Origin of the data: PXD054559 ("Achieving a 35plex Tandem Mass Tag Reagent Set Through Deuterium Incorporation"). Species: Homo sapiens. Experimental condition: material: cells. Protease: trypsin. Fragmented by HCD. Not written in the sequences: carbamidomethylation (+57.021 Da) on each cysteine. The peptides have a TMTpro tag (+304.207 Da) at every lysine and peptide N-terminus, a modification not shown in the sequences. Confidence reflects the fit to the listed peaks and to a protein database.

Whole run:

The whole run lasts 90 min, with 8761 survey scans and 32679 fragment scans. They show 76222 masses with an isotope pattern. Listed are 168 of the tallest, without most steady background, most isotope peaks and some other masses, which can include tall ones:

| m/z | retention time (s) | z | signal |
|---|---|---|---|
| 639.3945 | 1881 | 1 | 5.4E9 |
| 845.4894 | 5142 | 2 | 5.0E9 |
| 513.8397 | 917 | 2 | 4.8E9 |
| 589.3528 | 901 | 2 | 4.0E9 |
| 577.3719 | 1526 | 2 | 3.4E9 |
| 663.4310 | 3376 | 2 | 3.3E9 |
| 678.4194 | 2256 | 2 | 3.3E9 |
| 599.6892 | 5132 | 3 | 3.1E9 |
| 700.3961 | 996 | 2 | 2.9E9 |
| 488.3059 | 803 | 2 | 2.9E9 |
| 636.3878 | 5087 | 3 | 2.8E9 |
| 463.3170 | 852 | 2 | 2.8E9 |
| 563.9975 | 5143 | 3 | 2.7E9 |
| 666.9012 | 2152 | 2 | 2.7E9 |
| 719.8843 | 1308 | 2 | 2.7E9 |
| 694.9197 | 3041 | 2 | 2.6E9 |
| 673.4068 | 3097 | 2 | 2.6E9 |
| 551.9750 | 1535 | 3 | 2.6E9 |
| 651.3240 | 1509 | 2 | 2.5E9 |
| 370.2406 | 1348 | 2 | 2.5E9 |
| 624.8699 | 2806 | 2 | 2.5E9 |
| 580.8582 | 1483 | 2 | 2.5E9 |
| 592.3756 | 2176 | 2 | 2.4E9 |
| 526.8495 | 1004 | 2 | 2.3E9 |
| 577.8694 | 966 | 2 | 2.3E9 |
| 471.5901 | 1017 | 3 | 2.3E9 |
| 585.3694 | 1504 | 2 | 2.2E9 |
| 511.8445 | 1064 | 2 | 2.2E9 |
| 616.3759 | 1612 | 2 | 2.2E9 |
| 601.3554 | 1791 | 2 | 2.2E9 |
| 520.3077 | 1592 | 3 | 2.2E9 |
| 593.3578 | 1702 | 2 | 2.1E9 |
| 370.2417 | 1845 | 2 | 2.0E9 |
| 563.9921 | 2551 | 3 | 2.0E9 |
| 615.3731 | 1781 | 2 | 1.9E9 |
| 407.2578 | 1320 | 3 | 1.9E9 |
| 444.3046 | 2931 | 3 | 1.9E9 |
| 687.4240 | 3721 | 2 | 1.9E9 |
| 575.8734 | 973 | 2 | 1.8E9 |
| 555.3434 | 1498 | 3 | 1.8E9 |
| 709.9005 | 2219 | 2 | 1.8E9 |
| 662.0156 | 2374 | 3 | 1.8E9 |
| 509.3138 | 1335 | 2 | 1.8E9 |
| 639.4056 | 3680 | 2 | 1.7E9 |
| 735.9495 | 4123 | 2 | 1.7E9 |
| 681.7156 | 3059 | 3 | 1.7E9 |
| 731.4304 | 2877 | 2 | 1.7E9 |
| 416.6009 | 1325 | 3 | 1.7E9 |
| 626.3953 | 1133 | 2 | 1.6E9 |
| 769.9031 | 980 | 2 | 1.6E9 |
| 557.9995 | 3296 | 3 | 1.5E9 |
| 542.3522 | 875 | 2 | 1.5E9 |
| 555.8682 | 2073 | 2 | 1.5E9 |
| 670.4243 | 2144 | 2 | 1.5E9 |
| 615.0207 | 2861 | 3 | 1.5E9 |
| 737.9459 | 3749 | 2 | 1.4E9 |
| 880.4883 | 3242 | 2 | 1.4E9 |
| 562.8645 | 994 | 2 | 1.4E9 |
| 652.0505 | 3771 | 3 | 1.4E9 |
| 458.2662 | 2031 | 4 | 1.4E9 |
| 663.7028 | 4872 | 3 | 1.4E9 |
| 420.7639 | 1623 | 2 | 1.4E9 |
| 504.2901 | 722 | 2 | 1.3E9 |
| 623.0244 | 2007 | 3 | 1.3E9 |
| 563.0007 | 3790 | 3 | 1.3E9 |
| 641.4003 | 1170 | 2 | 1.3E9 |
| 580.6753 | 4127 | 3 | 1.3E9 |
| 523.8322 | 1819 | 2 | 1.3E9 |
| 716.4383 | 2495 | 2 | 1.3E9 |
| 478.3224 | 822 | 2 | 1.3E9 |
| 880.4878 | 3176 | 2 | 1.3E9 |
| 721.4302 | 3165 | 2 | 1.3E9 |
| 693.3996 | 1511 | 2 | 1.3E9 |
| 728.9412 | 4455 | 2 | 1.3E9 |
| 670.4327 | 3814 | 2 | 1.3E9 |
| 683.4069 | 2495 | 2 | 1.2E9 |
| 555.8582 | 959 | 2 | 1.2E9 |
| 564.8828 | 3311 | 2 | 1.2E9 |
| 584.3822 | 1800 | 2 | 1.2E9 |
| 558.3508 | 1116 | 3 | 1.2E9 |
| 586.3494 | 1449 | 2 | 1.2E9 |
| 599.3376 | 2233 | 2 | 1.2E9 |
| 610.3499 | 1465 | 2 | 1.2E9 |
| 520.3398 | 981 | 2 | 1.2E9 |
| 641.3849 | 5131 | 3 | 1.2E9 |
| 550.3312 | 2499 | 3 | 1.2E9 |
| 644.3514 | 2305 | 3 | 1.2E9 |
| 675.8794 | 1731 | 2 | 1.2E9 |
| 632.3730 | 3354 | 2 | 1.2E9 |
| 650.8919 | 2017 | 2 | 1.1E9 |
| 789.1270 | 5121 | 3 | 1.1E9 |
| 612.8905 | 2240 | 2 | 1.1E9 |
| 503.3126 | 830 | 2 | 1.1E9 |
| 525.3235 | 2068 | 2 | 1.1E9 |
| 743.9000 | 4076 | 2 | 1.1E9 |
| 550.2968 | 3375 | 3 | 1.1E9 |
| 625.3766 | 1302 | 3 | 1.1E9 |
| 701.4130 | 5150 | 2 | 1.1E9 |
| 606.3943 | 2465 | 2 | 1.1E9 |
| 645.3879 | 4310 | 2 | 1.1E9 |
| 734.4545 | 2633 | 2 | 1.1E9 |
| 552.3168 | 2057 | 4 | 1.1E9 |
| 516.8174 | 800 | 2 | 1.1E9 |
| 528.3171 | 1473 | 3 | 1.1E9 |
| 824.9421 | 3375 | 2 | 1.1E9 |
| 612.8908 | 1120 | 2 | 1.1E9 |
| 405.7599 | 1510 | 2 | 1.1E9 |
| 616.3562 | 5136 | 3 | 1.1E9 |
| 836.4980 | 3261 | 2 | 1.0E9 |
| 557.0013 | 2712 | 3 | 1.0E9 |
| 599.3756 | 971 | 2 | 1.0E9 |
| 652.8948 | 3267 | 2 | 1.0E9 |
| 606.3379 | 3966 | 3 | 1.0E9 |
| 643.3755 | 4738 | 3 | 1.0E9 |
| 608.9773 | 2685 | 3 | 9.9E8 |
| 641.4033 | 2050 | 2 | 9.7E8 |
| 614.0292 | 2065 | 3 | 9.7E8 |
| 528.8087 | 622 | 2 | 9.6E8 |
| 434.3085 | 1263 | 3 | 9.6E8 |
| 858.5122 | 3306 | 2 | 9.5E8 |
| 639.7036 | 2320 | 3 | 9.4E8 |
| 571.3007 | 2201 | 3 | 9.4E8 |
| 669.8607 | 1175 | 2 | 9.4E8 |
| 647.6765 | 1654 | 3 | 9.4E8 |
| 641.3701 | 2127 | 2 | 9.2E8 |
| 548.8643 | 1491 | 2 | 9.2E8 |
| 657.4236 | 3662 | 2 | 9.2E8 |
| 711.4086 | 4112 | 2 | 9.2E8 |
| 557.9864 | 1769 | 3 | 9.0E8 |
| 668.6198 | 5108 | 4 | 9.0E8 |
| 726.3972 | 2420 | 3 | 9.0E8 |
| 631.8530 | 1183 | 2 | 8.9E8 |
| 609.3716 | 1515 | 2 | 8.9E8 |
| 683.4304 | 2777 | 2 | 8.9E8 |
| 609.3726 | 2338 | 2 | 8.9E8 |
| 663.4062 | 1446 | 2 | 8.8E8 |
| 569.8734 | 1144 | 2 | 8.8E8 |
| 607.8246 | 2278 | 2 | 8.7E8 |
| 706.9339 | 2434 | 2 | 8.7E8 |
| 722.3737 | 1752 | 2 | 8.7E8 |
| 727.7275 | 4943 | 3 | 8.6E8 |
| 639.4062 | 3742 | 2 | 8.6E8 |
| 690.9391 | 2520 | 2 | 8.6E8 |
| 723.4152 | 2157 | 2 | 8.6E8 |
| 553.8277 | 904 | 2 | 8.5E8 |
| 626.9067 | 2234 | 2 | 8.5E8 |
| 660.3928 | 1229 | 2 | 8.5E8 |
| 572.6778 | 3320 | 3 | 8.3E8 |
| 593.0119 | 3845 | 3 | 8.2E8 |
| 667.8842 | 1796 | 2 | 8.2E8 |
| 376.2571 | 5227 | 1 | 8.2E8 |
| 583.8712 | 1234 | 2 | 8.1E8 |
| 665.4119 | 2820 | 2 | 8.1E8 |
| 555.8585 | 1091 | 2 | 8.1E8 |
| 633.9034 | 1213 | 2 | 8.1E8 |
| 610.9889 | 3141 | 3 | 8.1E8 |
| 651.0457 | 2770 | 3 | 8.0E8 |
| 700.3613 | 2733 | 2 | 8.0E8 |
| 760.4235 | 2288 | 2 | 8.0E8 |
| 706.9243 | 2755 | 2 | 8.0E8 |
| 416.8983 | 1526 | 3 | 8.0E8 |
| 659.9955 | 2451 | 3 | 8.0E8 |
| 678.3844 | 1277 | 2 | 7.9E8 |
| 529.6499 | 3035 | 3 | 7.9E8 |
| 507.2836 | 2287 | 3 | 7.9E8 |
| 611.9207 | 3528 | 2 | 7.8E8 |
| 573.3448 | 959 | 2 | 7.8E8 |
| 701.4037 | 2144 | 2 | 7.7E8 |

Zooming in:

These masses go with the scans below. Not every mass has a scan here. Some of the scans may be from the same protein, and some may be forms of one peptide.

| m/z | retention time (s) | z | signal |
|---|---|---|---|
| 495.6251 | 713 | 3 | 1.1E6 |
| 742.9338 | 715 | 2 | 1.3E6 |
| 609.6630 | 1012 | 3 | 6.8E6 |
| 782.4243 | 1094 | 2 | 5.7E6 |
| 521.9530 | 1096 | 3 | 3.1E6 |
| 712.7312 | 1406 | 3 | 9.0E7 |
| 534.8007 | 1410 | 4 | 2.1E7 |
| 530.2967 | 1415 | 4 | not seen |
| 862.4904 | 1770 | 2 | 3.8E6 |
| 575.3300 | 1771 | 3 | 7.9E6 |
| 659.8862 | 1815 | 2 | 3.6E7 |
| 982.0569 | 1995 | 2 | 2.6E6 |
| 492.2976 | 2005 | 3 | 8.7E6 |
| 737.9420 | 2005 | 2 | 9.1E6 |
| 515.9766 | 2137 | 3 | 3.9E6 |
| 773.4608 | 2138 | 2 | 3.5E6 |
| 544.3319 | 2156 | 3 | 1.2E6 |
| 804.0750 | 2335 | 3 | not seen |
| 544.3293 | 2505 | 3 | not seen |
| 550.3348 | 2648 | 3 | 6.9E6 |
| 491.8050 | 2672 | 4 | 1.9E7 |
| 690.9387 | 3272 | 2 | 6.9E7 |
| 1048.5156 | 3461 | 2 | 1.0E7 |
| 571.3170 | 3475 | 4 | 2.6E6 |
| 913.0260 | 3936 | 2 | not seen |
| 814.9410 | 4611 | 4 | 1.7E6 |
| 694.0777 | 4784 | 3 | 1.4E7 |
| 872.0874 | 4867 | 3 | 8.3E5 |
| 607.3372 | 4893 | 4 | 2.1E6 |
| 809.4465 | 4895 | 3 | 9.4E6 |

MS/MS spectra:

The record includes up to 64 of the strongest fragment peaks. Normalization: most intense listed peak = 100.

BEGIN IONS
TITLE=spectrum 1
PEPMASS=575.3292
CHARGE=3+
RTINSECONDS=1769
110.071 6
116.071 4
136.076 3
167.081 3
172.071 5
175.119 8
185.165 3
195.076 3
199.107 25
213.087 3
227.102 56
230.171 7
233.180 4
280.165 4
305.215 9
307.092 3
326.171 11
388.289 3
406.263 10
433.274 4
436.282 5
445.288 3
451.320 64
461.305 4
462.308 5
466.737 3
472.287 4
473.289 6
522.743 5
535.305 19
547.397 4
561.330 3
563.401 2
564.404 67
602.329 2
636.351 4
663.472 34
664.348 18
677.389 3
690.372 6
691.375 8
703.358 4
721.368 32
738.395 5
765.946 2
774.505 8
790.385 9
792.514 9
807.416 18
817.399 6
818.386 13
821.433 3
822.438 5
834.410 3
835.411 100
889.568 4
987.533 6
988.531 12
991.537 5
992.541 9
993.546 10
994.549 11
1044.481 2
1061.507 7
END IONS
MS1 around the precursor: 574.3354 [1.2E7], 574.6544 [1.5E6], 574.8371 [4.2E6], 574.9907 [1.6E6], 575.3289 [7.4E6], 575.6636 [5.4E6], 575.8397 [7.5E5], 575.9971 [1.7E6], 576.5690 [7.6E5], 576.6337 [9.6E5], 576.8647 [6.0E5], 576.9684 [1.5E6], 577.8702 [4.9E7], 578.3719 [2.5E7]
Rank 1: TEEGNPEVLK
Estimated confidence: 99%
Alternatives: -
Source protein: Son of sevenless homolog 1 (SOS1, Q07889)
Fragment ions: 451.320 (y1 +K), 564.404 (y2 +L), 663.472 (y3 +V), 792.514 (y4 +E), 889.568 (y5 +P), 445.288 (y5^2+), 406.263 (b1 +T), 535.305 (b2 +E), 664.348 (b3 +E), 721.368 (b4 +G), 835.411 (b5 +N), 1061.507 (b7 +PE), 774.505 (y4-18), 436.282 (y5-18^2+), 703.358 (b4-18), 817.399 (b5-18), 818.386 (b5-17), 1044.481 (b7-17), 636.351 (a3), 807.416 (a5), 172.071 (int. GN), 199.107 (int. PE-28), 227.102 (int. PE), 326.171 (int. PEV), 305.215 (whole tag)

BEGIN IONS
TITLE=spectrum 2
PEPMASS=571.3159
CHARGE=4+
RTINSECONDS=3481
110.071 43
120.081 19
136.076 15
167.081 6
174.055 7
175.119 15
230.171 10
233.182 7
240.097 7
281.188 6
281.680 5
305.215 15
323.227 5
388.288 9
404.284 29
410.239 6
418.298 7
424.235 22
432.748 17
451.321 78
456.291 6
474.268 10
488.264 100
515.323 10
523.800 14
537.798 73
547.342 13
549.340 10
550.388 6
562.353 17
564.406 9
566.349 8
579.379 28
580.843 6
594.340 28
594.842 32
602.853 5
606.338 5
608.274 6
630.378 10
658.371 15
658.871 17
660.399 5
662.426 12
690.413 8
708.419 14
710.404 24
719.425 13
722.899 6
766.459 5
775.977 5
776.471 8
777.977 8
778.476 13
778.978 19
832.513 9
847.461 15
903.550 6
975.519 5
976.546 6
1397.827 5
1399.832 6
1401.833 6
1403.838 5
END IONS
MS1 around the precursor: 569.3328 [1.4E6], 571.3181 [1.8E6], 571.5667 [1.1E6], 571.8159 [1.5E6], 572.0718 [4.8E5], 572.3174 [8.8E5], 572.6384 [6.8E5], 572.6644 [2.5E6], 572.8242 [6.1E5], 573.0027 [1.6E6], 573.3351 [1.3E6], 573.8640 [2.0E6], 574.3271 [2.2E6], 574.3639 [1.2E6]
Rank 1: LEYHQVIQQMEQK
Estimated confidence: 99%
Alternatives: -
Source protein: Nucleobindin-2 (NUCB2, P80303)
Fragment ions: 451.321 (y1 +K), 579.379 (y2 +Q), 708.419 (y3 +E), 418.298 (b1 +L), 547.342 (b2 +E), 710.404 (b3 +Y), 847.461 (b4 +H), 424.235 (b4^2+), 975.519 (b5 +Q), 488.264 (b5^2+), 537.798 (b6^2+ +V), 594.340 (b7^2+ +I), 658.371 (b8^2+ +Q), 562.353 (y2-17), 281.680 (y2-17^2+), 690.413 (y3-18), 110.071 (imm. H), 136.076 (imm. Y), 305.215 (whole tag), 594.842 (b7^2+ iso1), 658.871 (b8^2+ iso1)

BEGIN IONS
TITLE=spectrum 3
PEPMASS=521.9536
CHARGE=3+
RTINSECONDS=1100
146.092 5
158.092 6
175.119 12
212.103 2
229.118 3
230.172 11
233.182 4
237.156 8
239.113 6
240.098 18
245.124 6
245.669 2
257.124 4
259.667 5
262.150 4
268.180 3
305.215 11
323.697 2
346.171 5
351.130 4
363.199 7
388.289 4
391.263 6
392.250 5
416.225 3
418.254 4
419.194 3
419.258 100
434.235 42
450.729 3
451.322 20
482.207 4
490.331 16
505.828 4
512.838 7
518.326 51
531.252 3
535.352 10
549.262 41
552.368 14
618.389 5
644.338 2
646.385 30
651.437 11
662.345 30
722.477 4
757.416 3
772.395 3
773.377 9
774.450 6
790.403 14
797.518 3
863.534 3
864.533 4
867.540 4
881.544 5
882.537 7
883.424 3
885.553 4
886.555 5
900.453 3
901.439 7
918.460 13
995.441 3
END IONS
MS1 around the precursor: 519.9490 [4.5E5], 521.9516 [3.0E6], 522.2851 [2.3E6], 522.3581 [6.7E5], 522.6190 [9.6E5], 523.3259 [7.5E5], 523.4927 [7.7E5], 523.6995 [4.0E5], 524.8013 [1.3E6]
Rank 1: NVQQQLDATSR
Estimated confidence: 99%
Alternatives: -
Source protein: TIMELESS-interacting protein (TIPIN, Q9BVW5)
Fragment ions: 175.119 (y1 +R), 262.150 (y2 +S), 363.199 (y3 +T), 434.235 (y4 +A), 549.262 (y5 +D), 662.345 (y6 +L), 790.403 (y7 +Q), 918.460 (y8 +Q), 419.258 (b1 +N), 518.326 (b2 +V), 646.385 (b3 +Q), 774.450 (b4 +Q), 158.092 (y1-17), 245.124 (y2-17), 346.171 (y3-17), 416.225 (y4-18), 531.252 (y5-18), 644.338 (y6-18), 772.395 (y7-18), 773.377 (y7-17), 900.453 (y8-18), 901.439 (y8-17), 450.729 (y8-18^2+), 757.416 (b4-17), 391.263 (a1), 490.331 (a2), 618.389 (a3), 229.118 (int. LD), 257.124 (int. QQ), 305.215 (whole tag)

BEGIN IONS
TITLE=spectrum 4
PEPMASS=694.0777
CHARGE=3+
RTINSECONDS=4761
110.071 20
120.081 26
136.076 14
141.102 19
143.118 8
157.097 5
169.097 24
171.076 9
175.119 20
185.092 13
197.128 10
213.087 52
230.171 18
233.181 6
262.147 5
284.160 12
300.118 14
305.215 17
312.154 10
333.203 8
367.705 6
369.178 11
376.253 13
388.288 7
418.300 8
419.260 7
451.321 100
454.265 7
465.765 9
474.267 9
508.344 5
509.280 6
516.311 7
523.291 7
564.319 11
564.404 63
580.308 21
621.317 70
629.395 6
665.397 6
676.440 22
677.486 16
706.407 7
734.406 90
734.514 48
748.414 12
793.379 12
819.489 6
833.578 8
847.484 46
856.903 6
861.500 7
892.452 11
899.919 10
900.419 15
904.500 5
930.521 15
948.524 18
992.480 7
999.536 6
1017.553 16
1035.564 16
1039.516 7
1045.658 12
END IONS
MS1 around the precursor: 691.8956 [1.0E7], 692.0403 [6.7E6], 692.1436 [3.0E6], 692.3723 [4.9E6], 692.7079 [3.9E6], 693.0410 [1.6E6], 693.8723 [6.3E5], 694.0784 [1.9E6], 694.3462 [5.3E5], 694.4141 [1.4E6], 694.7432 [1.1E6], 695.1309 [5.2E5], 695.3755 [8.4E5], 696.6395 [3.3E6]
Rank 1: NSDLLTSPDVGLLK
Estimated confidence: 99%
Alternatives: -
Source protein: Transcription factor Jun (JUN, P05412)
Fragment ions: 451.321 (y1 +K), 564.404 (y2 +L), 677.486 (y3 +L), 734.514 (y4 +G), 833.578 (y5 +V), 1045.658 (y7 +PD), 419.260 (b1 +N), 621.317 (b3 +SD), 734.406 (b4 +L), 847.484 (b5 +L), 948.524 (b6 +T), 1035.564 (b7 +S), 665.397 (y10-17^2+), 930.521 (b6-18), 1017.553 (b7-18), 706.407 (a4), 819.489 (a5), 157.097 (int. VG), 185.092 (int. SP), 213.087 (int. PD), 300.118 (int. SPD), 312.154 (int. PDV), 369.178 (int. PDVG), 305.215 (whole tag)

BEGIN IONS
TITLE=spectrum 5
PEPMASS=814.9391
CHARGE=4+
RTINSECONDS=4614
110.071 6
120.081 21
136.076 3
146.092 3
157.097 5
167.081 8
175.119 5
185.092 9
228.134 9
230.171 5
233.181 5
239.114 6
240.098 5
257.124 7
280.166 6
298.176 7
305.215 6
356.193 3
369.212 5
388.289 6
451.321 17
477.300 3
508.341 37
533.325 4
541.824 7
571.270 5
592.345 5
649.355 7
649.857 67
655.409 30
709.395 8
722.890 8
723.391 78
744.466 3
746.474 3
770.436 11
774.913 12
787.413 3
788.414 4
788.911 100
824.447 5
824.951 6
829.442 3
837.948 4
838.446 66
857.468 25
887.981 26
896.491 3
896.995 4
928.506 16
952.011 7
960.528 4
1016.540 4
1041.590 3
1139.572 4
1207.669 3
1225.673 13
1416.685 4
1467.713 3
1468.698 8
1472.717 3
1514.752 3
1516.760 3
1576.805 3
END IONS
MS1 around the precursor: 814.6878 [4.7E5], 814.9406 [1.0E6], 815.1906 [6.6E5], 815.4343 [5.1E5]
Rank 1: SKEETDFMVVQQPSLASDFGK isolated at M+1
Estimated confidence: 75%
Alternatives: SKEETDFMVVQQ[Deamidated]PSLASDFGK (20%)
Either deamidation, or the instrument picked a heavier isotope.
Source protein: Suppressor of cytokine signaling 6 (SOCS6, O14544)
Fragment ions (first sequence): 451.321 (y1 +K), 508.341 (y2 +G), 655.409 (y3 +F), 770.436 (y4 +D), 857.468 (y5 +S), 928.506 (y6 +A), 1041.590 (y7 +L), 1225.673 (y9 +PS), 477.300 (b3^2+ +SKE), 541.824 (b4^2+ +E), 592.345 (b5^2+ +T), 649.857 (b6^2+ +D), 723.391 (b7^2+ +F), 1576.805 (b8 +M), 788.911 (b8^2+), 838.446 (b9^2+ +V), 887.981 (b10^2+ +V), 952.011 (b11^2+ +Q), 1207.669 (y9-18), 829.442 (b9-18^2+), 157.097 (int. PS-28), 167.081 (int. PS-18), 185.092 (int. PS), 228.134 (int. VQ), 257.124 (int. QQ), 280.166 (int. PSL-18), 298.176 (int. PSL), 356.193 (int. VQQ), 369.212 (int. PSLA), 571.270 (int. PSLASD), 120.081 (imm. F), 305.215 (whole tag)

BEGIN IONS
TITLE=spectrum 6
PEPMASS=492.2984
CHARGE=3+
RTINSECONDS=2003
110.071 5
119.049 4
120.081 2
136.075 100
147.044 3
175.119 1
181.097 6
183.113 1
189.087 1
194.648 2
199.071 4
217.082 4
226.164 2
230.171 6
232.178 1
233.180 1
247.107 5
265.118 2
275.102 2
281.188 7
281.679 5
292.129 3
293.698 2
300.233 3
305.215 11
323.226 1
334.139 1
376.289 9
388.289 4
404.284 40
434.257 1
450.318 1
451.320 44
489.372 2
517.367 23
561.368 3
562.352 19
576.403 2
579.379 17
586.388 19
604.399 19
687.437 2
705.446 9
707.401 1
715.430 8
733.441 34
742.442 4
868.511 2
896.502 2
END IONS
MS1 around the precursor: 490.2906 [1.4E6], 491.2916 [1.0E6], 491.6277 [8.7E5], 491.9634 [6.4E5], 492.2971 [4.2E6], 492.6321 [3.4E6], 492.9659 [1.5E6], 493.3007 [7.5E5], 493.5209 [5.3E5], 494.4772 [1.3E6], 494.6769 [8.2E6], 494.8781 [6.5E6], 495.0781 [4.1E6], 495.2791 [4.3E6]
Rank 1: VISEYQK
Estimated confidence: 99%
Alternatives: -
Source protein: N-acetylneuraminate-9-phosphate synthase (NANS, Q9NR45)
Fragment ions: 451.320 (y1 +K), 226.164 (y1^2+), 579.379 (y2 +Q), 742.442 (y3 +Y), 404.284 (b1 +V), 517.367 (b2 +I), 604.399 (b3 +S), 733.441 (b4 +E), 896.502 (b5 +Y), 561.368 (y2-18), 562.352 (y2-17), 281.679 (y2-17^2+), 586.388 (b3-18), 715.430 (b4-18), 376.289 (a1), 489.372 (a2), 576.403 (a3), 705.446 (a4), 868.511 (a5), 189.087 (int. SE-28), 199.071 (int. SE-18), 217.082 (int. SE), 292.129 (int. YQ), 136.075 (imm. Y), 305.215 (whole tag)

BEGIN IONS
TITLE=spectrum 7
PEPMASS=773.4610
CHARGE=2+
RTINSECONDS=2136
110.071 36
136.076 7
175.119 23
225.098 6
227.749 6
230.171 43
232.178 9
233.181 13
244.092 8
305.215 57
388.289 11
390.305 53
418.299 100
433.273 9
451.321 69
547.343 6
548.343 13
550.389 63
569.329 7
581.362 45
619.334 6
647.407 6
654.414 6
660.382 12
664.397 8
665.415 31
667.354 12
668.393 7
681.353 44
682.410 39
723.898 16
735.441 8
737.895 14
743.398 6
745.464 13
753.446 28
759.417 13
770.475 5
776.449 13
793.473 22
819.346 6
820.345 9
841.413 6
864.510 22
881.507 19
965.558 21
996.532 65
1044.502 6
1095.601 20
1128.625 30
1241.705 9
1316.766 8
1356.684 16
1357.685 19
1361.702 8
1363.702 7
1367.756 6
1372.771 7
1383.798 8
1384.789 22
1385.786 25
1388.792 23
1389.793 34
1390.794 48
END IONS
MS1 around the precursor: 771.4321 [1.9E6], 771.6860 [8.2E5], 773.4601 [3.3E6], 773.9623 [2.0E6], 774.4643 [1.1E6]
Rank 1: IYTAQDVK
Estimated confidence: 99%
Alternatives: -
Source protein: Beta-hexosaminidase subunit alpha (HEXA, P06865)
Fragment ions: 451.321 (y1 +K), 550.389 (y2 +V), 665.415 (y3 +D), 793.473 (y4 +Q), 864.510 (y5 +A), 965.558 (y6 +T), 1128.625 (y7 +Y), 418.299 (b1 +I), 581.362 (b2 +Y), 682.410 (b3 +T), 753.446 (b4 +A), 881.507 (b5 +Q), 996.532 (b6 +D), 1095.601 (b7 +V), 647.407 (y3-18), 776.449 (y4-17), 664.397 (b3-18), 735.441 (b4-18), 390.305 (a1), 654.414 (a3), 244.092 (int. QD), 136.076 (imm. Y), 305.215 (whole tag)

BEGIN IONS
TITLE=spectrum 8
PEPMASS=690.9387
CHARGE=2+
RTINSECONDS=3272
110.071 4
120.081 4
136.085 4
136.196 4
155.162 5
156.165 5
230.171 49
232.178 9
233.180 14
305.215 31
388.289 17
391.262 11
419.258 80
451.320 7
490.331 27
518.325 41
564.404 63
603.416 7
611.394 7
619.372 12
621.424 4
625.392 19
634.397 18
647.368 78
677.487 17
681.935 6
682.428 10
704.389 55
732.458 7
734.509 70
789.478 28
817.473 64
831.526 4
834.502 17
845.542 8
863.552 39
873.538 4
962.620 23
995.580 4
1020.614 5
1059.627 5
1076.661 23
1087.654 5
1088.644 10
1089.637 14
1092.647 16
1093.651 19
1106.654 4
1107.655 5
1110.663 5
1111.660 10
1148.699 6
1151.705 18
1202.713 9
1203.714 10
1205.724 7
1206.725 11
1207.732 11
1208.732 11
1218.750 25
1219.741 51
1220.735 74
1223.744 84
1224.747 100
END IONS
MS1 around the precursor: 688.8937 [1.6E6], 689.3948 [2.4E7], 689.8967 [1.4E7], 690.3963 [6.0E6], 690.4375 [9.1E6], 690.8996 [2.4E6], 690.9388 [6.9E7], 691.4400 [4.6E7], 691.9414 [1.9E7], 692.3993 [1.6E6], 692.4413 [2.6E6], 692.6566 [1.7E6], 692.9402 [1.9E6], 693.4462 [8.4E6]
Rank 1: NVEGLKL
Estimated confidence: 98%
Alternatives: -
Source protein: Protein LTV1 homolog (LTV1, Q96GA3)
Fragment ions: 564.404 (y2 +KL), 677.487 (y3 +L), 734.509 (y4 +G), 863.552 (y5 +E), 962.620 (y6 +V), 419.258 (b1 +N), 518.325 (b2 +V), 647.368 (b3 +E), 704.389 (b4 +G), 817.473 (b5 +L), 625.392 (b6^2+ +K), 845.542 (y5-18), 391.262 (a1), 490.331 (a2), 619.372 (a3), 789.478 (a5), 681.935 (prec-18^2+), 682.428 (prec-17^2+), 603.416 (int. GLK), 732.458 (int. EGLK), 305.215 (whole tag)

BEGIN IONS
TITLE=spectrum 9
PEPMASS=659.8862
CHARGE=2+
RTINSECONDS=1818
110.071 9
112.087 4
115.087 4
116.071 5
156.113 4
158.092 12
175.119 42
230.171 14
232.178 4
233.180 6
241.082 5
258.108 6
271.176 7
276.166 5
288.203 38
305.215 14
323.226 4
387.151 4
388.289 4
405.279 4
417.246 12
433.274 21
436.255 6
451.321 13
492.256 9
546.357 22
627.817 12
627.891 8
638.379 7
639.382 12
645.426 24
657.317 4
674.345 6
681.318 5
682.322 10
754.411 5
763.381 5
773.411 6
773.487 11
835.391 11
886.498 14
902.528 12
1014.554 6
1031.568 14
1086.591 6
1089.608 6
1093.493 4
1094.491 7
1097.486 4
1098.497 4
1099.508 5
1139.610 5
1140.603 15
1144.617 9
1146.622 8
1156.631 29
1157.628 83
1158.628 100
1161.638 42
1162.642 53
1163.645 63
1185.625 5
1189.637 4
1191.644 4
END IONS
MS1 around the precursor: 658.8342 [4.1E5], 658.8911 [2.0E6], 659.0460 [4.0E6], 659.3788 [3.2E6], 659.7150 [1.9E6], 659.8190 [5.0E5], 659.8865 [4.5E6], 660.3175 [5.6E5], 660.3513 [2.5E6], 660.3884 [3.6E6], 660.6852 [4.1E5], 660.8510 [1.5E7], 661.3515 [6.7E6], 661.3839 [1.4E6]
Rank 1: QLVQEELR
Estimated confidence: 99%
Alternatives: -
Source protein: Serine/threonine-protein kinase MRCK beta (CDC42BPB, Q9Y5S2)
Fragment ions: 175.119 (y1 +R), 288.203 (y2 +L), 417.246 (y3 +E), 674.345 (y5 +QE), 773.411 (y6 +V), 886.498 (y7 +L), 433.274 (b1 +Q), 546.357 (b2 +L), 645.426 (b3 +V), 773.487 (b4 +Q), 902.528 (b5 +E), 1031.568 (b6 +E), 158.092 (y1-17), 271.176 (y2-17), 657.317 (y5-17), 405.279 (a1), 387.151 (int. QEE), 112.087 (imm. R-17), 305.215 (whole tag)

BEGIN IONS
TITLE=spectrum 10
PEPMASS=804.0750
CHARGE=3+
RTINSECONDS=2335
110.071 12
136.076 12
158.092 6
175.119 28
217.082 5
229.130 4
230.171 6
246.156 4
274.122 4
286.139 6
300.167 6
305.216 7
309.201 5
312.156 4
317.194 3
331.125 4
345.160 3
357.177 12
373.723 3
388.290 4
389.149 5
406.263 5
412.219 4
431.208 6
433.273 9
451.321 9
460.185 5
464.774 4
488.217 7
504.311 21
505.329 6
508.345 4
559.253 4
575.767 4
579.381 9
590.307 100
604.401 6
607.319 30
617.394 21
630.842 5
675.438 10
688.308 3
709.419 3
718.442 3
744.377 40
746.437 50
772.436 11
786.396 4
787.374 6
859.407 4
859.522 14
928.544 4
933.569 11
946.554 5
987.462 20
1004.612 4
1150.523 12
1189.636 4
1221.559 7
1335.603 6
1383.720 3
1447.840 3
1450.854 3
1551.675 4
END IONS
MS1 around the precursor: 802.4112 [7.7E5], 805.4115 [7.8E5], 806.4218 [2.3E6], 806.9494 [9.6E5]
Rank 1: QALEISENAYGADHPYTAR
Estimated confidence: 90%
Alternatives: -
Source protein: Nephrocystin-3 (NPHP3, Q7Z494)
Fragment ions: 175.119 (y1 +R), 246.156 (y2 +A), 607.319 (y5 +PYT), 744.377 (y6 +H), 859.407 (y7 +D), 987.462 (y9 +GA), 1150.523 (y10 +Y), 575.767 (y10^2+), 1221.559 (y11 +A), 1335.603 (y12 +N), 1551.675 (y14 +SE), 433.273 (b1 +Q), 504.311 (b2 +A), 617.394 (b3 +L), 746.437 (b4 +E), 859.522 (b5 +I), 946.554 (b6 +S), 1189.636 (b8 +EN), 158.092 (y1-17), 229.130 (y2-17), 928.544 (b6-18), 718.442 (a4), 217.082 (int. SE), 331.125 (int. SEN), 110.071 (imm. H), 136.076 (imm. Y), 305.216 (whole tag)

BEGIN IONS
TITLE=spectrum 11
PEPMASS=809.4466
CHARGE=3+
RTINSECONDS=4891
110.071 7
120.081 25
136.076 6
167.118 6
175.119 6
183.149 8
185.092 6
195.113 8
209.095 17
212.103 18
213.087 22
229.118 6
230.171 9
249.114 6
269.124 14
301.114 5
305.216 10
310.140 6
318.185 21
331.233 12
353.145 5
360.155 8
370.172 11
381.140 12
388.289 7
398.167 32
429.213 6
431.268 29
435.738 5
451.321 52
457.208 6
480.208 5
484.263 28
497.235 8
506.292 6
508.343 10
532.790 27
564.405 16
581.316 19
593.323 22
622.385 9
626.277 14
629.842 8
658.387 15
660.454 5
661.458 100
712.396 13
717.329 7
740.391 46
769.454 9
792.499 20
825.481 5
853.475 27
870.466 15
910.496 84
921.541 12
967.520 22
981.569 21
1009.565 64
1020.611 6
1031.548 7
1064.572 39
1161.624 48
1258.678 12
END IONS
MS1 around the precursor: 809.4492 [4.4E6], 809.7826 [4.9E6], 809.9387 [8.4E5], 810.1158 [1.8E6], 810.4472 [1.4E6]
Rank 1: SNSFIGVPNGEVEMPLK
Estimated confidence: 99%
Alternatives: -
Source protein: Tudor domain-containing protein 3 (TDRD3, Q9H7E2)
Fragment ions: 451.321 (y1 +K), 564.405 (y2 +L), 661.458 (y3 +P), 331.233 (y3^2+), 792.499 (y4 +M), 921.541 (y5 +E), 1020.611 (y6 +V), 506.292 (b2 +SN), 593.323 (b3 +S), 740.391 (b4 +F), 853.475 (b5 +I), 910.496 (b6 +G), 1009.565 (b7 +V), 712.396 (a4), 825.481 (a5), 981.569 (a7), 212.103 (int. PN), 229.118 (int. EV), 269.124 (int. PNG), 301.114 (int. NGE), 318.185 (int. FIG), 398.167 (int. PNGE), 497.235 (int. PNGEV), 626.277 (int. PNGEVE), 120.081 (imm. F), 305.216 (whole tag)

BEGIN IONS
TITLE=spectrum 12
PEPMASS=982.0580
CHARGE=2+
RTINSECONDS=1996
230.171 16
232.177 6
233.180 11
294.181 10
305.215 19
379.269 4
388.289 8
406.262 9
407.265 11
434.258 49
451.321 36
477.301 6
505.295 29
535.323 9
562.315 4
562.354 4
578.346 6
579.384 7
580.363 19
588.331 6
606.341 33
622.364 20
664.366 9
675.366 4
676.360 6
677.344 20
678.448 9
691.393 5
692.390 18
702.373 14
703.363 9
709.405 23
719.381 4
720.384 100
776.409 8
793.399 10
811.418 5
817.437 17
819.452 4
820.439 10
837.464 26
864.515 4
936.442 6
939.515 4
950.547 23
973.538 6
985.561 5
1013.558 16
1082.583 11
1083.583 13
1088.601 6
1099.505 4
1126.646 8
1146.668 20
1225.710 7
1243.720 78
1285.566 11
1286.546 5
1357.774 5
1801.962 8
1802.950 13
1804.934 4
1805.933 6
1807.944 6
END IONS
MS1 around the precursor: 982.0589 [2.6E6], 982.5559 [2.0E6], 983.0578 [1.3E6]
Rank 1: EATNPPVIQEEK
Estimated confidence: 99%
Alternatives: -
Source protein: Protein disulfide-isomerase A3 (PDIA3, P30101)
Fragment ions: 451.321 (y1 +K), 580.363 (y2 +E), 709.405 (y3 +E), 837.464 (y4 +Q), 950.547 (y5 +I), 1146.668 (y7 +PV), 1243.720 (y8 +P), 622.364 (y8^2+), 1357.774 (y9 +N), 434.258 (b1 +E), 505.295 (b2 +A), 606.341 (b3 +T), 720.384 (b4 +N), 817.437 (b5 +P), 1013.558 (b7 +PV), 1126.646 (b8 +I), 562.354 (y2-18), 691.393 (y3-18), 819.452 (y4-18), 820.439 (y4-17), 1225.710 (y8-18), 588.331 (b3-18), 702.373 (b4-18), 703.363 (b4-17), 406.262 (a1), 477.301 (a2), 578.346 (a3), 692.390 (a4), 985.561 (a7), 973.538 (prec-17^2+), 294.181 (int. PPV), 407.265 (int. PPVI), 535.323 (int. PPVIQ), 664.366 (int. PPVIQE), 305.215 (whole tag)

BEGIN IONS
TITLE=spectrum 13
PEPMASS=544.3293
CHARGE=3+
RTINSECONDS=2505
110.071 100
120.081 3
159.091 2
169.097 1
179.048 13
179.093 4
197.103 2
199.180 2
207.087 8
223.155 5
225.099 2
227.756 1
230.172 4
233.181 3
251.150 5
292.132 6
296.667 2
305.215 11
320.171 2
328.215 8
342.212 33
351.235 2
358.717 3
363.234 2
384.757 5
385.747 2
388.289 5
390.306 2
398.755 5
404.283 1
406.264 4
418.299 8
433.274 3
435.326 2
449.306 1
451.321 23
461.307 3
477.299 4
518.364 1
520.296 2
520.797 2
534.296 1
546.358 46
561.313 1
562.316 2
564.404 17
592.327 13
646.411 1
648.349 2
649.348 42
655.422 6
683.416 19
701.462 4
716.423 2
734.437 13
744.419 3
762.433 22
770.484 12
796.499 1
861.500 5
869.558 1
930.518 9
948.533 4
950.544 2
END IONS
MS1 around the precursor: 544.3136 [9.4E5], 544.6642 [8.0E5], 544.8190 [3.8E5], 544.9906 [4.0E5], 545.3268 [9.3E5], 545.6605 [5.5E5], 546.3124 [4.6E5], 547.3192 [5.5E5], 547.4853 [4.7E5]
Rank 1: TADGIVS[Dehydrated]HLK
Estimated confidence: 90%
Alternatives: -
Source protein: Protein disulfide-isomerase A3 (PDIA3, P30101)
Fragment ions: 451.321 (y1 +K), 564.404 (y2 +L), 701.462 (y3 +H), 351.235 (y3^2+), 770.484 (y4 +S[Dehydrated]), 385.747 (y4^2+), 869.558 (y5 +V), 406.264 (b1 +T), 477.299 (b2 +A), 592.327 (b3 +D), 649.348 (b4 +G), 762.433 (b5 +I), 861.500 (b6 +V), 930.518 (b7 +S[Dehydrated]), 534.296 (b8^2+ +H), 744.419 (b5-18), 449.306 (a2), 734.437 (a5), 169.097 (int. VS[Dehydrated]), 179.093 (int. S[Dehydrated]H-28), 207.087 (int. S[Dehydrated]H), 223.155 (int. HL-28), 251.150 (int. HL), 320.171 (int. S[Dehydrated]HL), 110.071 (imm. H), 305.215 (whole tag)

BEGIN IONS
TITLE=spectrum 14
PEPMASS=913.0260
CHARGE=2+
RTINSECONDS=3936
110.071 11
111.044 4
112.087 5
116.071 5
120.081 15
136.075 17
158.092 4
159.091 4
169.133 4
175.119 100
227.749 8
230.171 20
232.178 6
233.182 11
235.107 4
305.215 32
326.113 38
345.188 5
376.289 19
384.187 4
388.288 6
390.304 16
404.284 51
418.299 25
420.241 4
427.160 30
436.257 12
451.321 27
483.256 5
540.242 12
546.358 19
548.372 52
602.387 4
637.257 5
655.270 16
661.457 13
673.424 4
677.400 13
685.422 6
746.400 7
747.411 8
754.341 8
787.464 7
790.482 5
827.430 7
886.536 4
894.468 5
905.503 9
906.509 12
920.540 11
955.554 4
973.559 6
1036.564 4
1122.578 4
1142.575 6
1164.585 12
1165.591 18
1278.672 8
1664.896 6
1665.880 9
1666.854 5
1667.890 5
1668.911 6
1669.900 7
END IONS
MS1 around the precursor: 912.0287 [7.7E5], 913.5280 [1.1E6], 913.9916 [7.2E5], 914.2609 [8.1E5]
Rank 1: IQMIN[Deamidated]GSDLPK
Estimated confidence: 99%
Alternatives: -
Source protein: Protein LTV1 homolog (LTV1, Q96GA3)
Fragment ions: 451.321 (y1 +K), 548.372 (y2 +P), 661.457 (y3 +L), 920.540 (y6 +GSD), 418.299 (b1 +I), 546.358 (b2 +Q), 677.400 (b3 +M), 790.482 (b4 +I), 905.503 (b5 +N[Deamidated]), 1164.585 (b8 +GSD), 390.304 (a1), 305.215 (whole tag)

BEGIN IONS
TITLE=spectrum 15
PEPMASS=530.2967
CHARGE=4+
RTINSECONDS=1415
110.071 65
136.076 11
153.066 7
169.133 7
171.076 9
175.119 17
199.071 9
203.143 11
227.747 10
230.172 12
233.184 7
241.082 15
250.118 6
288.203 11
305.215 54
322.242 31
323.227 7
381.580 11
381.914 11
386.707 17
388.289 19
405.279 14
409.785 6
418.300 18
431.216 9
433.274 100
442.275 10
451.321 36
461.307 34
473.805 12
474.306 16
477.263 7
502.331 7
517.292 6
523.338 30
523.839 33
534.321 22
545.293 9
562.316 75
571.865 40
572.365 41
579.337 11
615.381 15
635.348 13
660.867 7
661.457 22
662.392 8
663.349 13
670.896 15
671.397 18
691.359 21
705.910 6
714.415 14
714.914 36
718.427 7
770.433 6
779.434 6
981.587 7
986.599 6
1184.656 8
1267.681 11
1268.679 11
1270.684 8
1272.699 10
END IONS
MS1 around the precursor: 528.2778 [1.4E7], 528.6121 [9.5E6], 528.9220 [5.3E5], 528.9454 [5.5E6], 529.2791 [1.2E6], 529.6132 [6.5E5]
Rank 1: QEESE[Dehydrated]SPVERPLK
Estimated confidence: 60%
Alternatives: QEES[Dehydrated]ESPVERPLK (20%); QEESES[Dehydrated]PVERPLK (5%)
Positional isomers that this scan does not fully resolve.
Source protein: SRSF protein kinase 1 (SRPK1, Q96SB4)
Fragment ions (first sequence): 451.321 (y1 +K), 661.457 (y3 +PL), 473.805 (y5^2+ +ER), 523.338 (y6^2+ +V), 571.865 (y7^2+ +P), 381.580 (y7^3+), 615.381 (y8^2+ +S), 670.896 (y9^2+ +E[Dehydrated]), 714.415 (y10^2+ +S), 433.274 (b1 +Q), 562.316 (b2 +E), 691.359 (b3 +E), 545.293 (b2-17), 405.279 (a1), 534.321 (a2), 305.215 (whole tag), 381.914 (y7^3+ iso1), 523.839 (y6^2+ iso1), 572.365 (y7^2+ iso1), 671.397 (y9^2+ iso1)

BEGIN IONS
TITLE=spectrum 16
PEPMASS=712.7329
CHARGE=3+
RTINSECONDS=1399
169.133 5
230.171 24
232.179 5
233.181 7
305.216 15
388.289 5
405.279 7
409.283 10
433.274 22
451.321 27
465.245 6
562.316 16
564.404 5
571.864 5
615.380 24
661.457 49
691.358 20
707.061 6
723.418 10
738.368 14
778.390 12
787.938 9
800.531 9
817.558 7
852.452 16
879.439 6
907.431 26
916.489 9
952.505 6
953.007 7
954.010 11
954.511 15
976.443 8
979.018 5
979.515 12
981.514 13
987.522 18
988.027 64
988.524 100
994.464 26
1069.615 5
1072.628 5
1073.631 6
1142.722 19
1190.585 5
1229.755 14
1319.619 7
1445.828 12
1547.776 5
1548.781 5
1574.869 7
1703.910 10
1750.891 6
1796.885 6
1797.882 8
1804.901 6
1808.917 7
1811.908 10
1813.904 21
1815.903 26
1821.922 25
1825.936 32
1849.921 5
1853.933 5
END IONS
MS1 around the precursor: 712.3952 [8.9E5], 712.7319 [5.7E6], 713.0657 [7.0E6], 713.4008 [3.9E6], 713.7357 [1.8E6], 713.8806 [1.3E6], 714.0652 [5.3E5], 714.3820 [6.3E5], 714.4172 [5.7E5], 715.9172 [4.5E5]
Rank 1: QEESESPVERPLK
Estimated confidence: 99%
Alternatives: -
Source protein: SRSF protein kinase 1 (SRPK1, Q96SB4)
Fragment ions: 451.321 (y1 +K), 564.404 (y2 +L), 661.457 (y3 +P), 817.558 (y4 +R), 409.283 (y4^2+), 1142.722 (y7 +PVE), 571.864 (y7^2+), 1229.755 (y8 +S), 615.380 (y8^2+), 1445.828 (y10 +SE), 723.418 (y10^2+), 1574.869 (y11 +E), 787.938 (y11^2+), 1703.910 (y12 +E), 433.274 (b1 +Q), 562.316 (b2 +E), 691.358 (b3 +E), 778.390 (b4 +S), 907.431 (b5 +E), 994.464 (b6 +S), 1190.585 (b8 +PV), 1319.619 (b9 +E), 738.368 (b10^2+ +R), 800.531 (y4-17), 405.279 (a1), 879.439 (a5), 707.061 (prec-17^3+), 305.216 (whole tag)

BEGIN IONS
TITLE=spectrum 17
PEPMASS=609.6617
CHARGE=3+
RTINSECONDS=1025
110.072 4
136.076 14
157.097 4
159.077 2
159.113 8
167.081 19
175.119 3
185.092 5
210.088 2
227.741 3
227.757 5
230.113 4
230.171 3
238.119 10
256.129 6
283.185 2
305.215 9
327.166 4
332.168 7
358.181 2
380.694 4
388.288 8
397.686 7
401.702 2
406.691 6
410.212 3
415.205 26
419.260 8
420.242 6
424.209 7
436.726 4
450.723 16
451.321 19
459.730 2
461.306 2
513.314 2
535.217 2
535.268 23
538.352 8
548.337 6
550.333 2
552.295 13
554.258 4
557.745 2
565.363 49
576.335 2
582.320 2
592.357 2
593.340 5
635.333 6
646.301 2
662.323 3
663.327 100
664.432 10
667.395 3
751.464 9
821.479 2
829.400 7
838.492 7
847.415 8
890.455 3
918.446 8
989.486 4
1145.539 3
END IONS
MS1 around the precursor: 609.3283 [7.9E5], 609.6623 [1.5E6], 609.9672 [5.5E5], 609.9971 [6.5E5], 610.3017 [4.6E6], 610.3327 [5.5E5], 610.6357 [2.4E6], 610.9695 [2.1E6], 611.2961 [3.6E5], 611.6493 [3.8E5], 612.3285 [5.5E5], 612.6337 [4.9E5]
Rank 1: DDQPSAASSVNK
Estimated confidence: 99%
Alternatives: -
Source protein: Rho family-interacting cell polarization regulator 1 (RIPOR1, Q6ZS17)
Fragment ions: 451.321 (y1 +K), 565.363 (y2 +N), 283.185 (y2^2+), 664.432 (y3 +V), 751.464 (y4 +S), 838.492 (y5 +S), 420.242 (b1 +D), 535.268 (b2 +D), 663.327 (b3 +Q), 847.415 (b5 +PS), 918.446 (b6 +A), 989.486 (b7 +A), 548.337 (y2-17), 646.301 (b3-17), 829.400 (b5-18), 1145.539 (b9-18), 635.333 (a3), 890.455 (a6), 157.097 (int. PS-28), 159.077 (int. SA), 167.081 (int. PS-18), 185.092 (int. PS), 230.113 (int. SAA), 238.119 (int. PSA-18), 256.129 (int. PSA), 327.166 (int. PSAA), 305.215 (whole tag)

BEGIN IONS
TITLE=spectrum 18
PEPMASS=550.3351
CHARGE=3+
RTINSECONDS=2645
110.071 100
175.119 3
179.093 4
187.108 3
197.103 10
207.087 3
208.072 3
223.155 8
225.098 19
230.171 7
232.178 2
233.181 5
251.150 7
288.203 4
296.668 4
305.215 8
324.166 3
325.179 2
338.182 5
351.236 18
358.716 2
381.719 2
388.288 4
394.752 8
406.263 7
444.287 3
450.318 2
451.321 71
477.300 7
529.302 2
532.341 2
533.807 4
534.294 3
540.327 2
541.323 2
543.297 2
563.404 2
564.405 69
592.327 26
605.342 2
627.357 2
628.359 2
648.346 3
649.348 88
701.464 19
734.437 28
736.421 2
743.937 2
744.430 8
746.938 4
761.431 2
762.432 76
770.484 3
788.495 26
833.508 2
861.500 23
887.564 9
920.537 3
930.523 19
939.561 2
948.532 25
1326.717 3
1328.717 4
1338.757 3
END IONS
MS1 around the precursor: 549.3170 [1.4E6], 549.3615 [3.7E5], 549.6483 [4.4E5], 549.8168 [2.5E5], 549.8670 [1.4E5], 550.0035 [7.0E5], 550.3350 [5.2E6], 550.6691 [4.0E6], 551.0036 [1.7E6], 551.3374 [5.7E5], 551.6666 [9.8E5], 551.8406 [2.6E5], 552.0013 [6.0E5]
Against scan 13, the neutral mass is about 18.02 Da heavier. The peaks in common include scan 13's b3, b4, b5, b6, y1, y2, y3 and y3^2+. Moved by the same mass, divided by the ion's charge: that scan's b7 to 948.532, b8^2+ to 543.297, y4 to 788.495, y4^2+ to 394.752, y5 to 887.564.
Rank 1: TADGIVSHLK
Estimated confidence: 99%
Alternatives: -
Source protein: Protein disulfide-isomerase A3 (PDIA3, P30101)
Fragment ions: 451.321 (y1 +K), 564.405 (y2 +L), 701.464 (y3 +H), 351.236 (y3^2+), 788.495 (y4 +S), 394.752 (y4^2+), 887.564 (y5 +V), 444.287 (y5^2+), 406.263 (b1 +T), 477.300 (b2 +A), 592.327 (b3 +D), 649.348 (b4 +G), 762.432 (b5 +I), 861.500 (b6 +V), 948.532 (b7 +S), 543.297 (b8^2+ +H), 770.484 (y4-18), 930.523 (b7-18), 534.294 (b8-18^2+), 734.437 (a5), 833.508 (a6), 920.537 (a7), 187.108 (int. VS), 197.103 (int. SH-28), 207.087 (int. SH-18), 223.155 (int. HL-28), 225.098 (int. SH), 251.150 (int. HL), 324.166 (int. VSH), 338.182 (int. SHL), 110.071 (imm. H), 305.215 (whole tag)

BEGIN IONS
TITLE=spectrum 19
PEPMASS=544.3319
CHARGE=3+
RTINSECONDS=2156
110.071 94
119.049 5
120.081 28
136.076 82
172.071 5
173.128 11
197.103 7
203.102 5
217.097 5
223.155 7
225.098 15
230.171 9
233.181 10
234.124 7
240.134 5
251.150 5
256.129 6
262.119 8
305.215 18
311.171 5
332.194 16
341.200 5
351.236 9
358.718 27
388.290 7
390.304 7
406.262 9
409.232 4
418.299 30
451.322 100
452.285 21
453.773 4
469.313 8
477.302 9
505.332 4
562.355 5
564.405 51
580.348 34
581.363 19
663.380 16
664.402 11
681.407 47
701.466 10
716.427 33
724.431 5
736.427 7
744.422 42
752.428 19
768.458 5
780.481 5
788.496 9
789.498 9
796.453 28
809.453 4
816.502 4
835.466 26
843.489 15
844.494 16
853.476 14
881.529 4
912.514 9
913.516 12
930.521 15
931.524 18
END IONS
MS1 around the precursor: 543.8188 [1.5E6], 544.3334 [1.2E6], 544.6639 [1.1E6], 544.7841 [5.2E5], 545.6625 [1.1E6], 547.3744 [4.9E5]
The same precursor as scan 13, but 6 min earlier. A modification may sit on another residue here, which would move the fragments between the two sites. Recurring here: scan 13's b1, b2, b7, y1, y2, y3 and y3^2+.
Rank 1: TAD[Dehydrated]GIVSHLK
Estimated confidence: 85%
Alternatives: -
Source protein: Protein disulfide-isomerase A3 (PDIA3, P30101)
Fragment ions: 451.322 (y1 +K), 564.405 (y2 +L), 701.466 (y3 +H), 351.236 (y3^2+), 788.496 (y4 +S), 406.262 (b1 +T), 477.302 (b2 +A), 744.422 (b5 +D[Dehydrated]GI), 843.489 (b6 +V), 930.521 (b7 +S), 912.514 (b7-18), 716.427 (a5), 110.071 (imm. H), 305.215 (whole tag), 844.494 (b6 iso1), 931.524 (b7 iso1)

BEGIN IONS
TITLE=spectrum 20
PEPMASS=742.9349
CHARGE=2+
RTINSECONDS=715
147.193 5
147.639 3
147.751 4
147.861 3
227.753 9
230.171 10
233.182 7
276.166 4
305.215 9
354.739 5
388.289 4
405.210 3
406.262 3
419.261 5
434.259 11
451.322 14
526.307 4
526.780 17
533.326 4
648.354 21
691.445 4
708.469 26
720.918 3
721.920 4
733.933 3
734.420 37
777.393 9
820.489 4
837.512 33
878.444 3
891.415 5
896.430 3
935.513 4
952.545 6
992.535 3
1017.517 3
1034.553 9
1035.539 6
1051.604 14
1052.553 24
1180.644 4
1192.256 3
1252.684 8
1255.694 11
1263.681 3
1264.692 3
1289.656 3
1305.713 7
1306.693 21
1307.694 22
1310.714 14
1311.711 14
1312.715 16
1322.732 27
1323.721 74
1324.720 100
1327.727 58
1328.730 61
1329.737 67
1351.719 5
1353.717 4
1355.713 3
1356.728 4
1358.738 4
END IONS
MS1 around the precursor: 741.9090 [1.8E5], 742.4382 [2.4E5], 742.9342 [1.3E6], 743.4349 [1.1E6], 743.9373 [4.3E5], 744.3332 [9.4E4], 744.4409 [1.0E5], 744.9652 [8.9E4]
Rank 1: EVDETRK
Estimated confidence: 99%
Alternatives: -
Source protein: Prefoldin subunit 2 (PFDN2, Q9UHV9)
Fragment ions: 451.322 (y1 +K), 708.469 (y3 +TR), 837.512 (y4 +E), 419.261 (y4^2+), 952.545 (y5 +D), 1051.604 (y6 +V), 526.307 (y6^2+), 434.259 (b1 +E), 533.326 (b2 +V), 648.354 (b3 +D), 777.393 (b4 +E), 878.444 (b5 +T), 1034.553 (b6 +R), 691.445 (y3-17), 820.489 (y4-17), 935.513 (y5-17), 1017.517 (b6-17), 406.262 (a1), 733.933 (prec-18^2+), 734.420 (prec-17^2+), 305.215 (whole tag)

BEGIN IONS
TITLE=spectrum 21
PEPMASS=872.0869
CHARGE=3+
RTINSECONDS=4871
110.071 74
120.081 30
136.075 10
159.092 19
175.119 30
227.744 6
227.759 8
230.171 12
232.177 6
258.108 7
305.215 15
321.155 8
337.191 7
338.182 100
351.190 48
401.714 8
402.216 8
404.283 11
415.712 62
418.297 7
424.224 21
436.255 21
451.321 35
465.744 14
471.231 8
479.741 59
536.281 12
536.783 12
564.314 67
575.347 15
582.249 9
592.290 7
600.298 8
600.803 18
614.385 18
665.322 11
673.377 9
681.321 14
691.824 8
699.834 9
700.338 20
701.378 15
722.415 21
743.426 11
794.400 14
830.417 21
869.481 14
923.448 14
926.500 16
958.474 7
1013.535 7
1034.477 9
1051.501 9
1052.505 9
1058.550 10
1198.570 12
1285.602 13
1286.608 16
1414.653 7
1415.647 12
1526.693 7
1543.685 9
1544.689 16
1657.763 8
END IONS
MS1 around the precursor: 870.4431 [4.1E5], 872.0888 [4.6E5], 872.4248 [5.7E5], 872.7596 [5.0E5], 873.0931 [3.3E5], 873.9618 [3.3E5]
Rank 1: MQHEQLEESFQELVEDYR
Estimated confidence: 99%
Alternatives: -
Source protein: Histone acetyltransferase type B catalytic subunit (HAT1, O14929)
Fragment ions: 175.119 (y1 +R), 338.182 (y2 +Y), 582.249 (y4 +ED), 681.321 (y5 +V), 794.400 (y6 +L), 923.448 (y7 +E), 1051.501 (y8 +Q), 1198.570 (y9 +F), 1285.602 (y10 +S), 1414.653 (y11 +E), 1543.685 (y12 +E), 436.255 (b1 +M), 564.314 (b2 +Q), 701.378 (b3 +H), 351.190 (b3^2+), 830.417 (b4 +E), 415.712 (b4^2+), 958.474 (b5 +Q), 479.741 (b5^2+), 536.281 (b6^2+ +L), 600.803 (b7^2+ +E), 665.322 (b8^2+ +E), 321.155 (y2-17), 1034.477 (y8-17), 471.231 (b5-17^2+), 592.290 (b7-17^2+), 699.834 (b9-18^2+), 673.377 (a3), 258.108 (int. EQ), 110.071 (imm. H), 120.081 (imm. F), 136.075 (imm. Y), 305.215 (whole tag), 536.783 (b6^2+ iso1), 1052.505 (y8 iso1), 1286.608 (y10 iso1), 1415.647 (y11 iso1), 1544.689 (y12 iso1)

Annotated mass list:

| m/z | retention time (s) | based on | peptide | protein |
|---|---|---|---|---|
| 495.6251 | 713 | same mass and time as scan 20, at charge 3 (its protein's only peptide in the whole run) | EVDETRK | PFDN2 (rests on one peptide) |
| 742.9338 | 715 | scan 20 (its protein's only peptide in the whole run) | EVDETRK | PFDN2 (rests on one peptide) |
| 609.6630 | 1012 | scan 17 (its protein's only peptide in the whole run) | DDQPSAASSVNK | RIPOR1 (rests on one peptide) |
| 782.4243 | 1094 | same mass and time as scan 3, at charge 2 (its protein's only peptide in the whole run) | NVQQQLDATSR | TIPIN (rests on one peptide) |
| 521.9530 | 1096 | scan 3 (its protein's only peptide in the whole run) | NVQQQLDATSR | TIPIN (rests on one peptide) |
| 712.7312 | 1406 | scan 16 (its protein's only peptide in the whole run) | QEESESPVERPLK | SRPK1 (rests on one peptide) |
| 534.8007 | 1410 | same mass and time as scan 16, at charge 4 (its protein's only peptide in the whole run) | QEESESPVERPLK | SRPK1 (rests on one peptide) |
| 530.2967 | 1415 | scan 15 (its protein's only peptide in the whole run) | QEESE[Dehydrated]SPVERPLK (site uncertain) | SRPK1 (rests on one peptide) |
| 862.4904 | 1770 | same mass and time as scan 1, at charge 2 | TEEGNPEVLK | SOS1 |
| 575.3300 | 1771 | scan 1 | TEEGNPEVLK | SOS1 |
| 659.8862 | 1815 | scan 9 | QLVQEELR | CDC42BPB |
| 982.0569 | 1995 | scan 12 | EATNPPVIQEEK | PDIA3 |
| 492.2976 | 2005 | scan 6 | VISEYQK | NANS |
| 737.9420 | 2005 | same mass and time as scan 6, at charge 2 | VISEYQK | NANS |
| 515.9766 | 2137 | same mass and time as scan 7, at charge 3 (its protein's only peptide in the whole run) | IYTAQDVK | HEXA (rests on one peptide) |
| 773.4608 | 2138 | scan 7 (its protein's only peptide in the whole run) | IYTAQDVK | HEXA (rests on one peptide) |
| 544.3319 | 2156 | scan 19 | TAD[Dehydrated]GIVSHLK | PDIA3 |
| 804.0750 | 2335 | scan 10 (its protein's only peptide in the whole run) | QALEISENAYGADHPYTAR | NPHP3 (rests on one peptide) |
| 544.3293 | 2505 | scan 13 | TADGIVS[Dehydrated]HLK | PDIA3 |
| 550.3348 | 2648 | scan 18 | TADGIVSHLK | PDIA3 |
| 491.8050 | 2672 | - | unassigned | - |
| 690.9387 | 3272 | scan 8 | NVEGLKL | LTV1 |
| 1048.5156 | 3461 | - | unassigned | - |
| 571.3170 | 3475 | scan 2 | LEYHQVIQQMEQK | NUCB2 |
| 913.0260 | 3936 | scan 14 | IQMIN[Deamidated]GSDLPK | LTV1 |
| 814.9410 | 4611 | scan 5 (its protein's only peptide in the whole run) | SKEETDFMVVQQPSLASDFGK isolated at M+1 (uncertain) | SOCS6 (rests on one peptide) |
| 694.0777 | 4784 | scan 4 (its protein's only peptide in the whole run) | NSDLLTSPDVGLLK | JUN (rests on one peptide) |
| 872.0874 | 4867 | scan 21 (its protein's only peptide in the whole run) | MQHEQLEESFQELVEDYR | HAT1 (rests on one peptide) |
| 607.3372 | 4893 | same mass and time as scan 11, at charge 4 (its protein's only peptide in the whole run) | SNSFIGVPNGEVEMPLK | TDRD3 (rests on one peptide) |
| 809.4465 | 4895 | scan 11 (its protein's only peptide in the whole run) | SNSFIGVPNGEVEMPLK | TDRD3 (rests on one peptide) |

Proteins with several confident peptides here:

- Scans 8 and 14: 2 peptides of Protein LTV1 homolog (LTV1, Q96GA3). These scans cover residues 402-412 and 469-475 of its 475 residues.
- Scans 12, 13, 18 and 19: 2 peptides of Protein disulfide-isomerase A3 (PDIA3, P30101). These scans cover residues 120-129 and 483-494 of its 505 residues.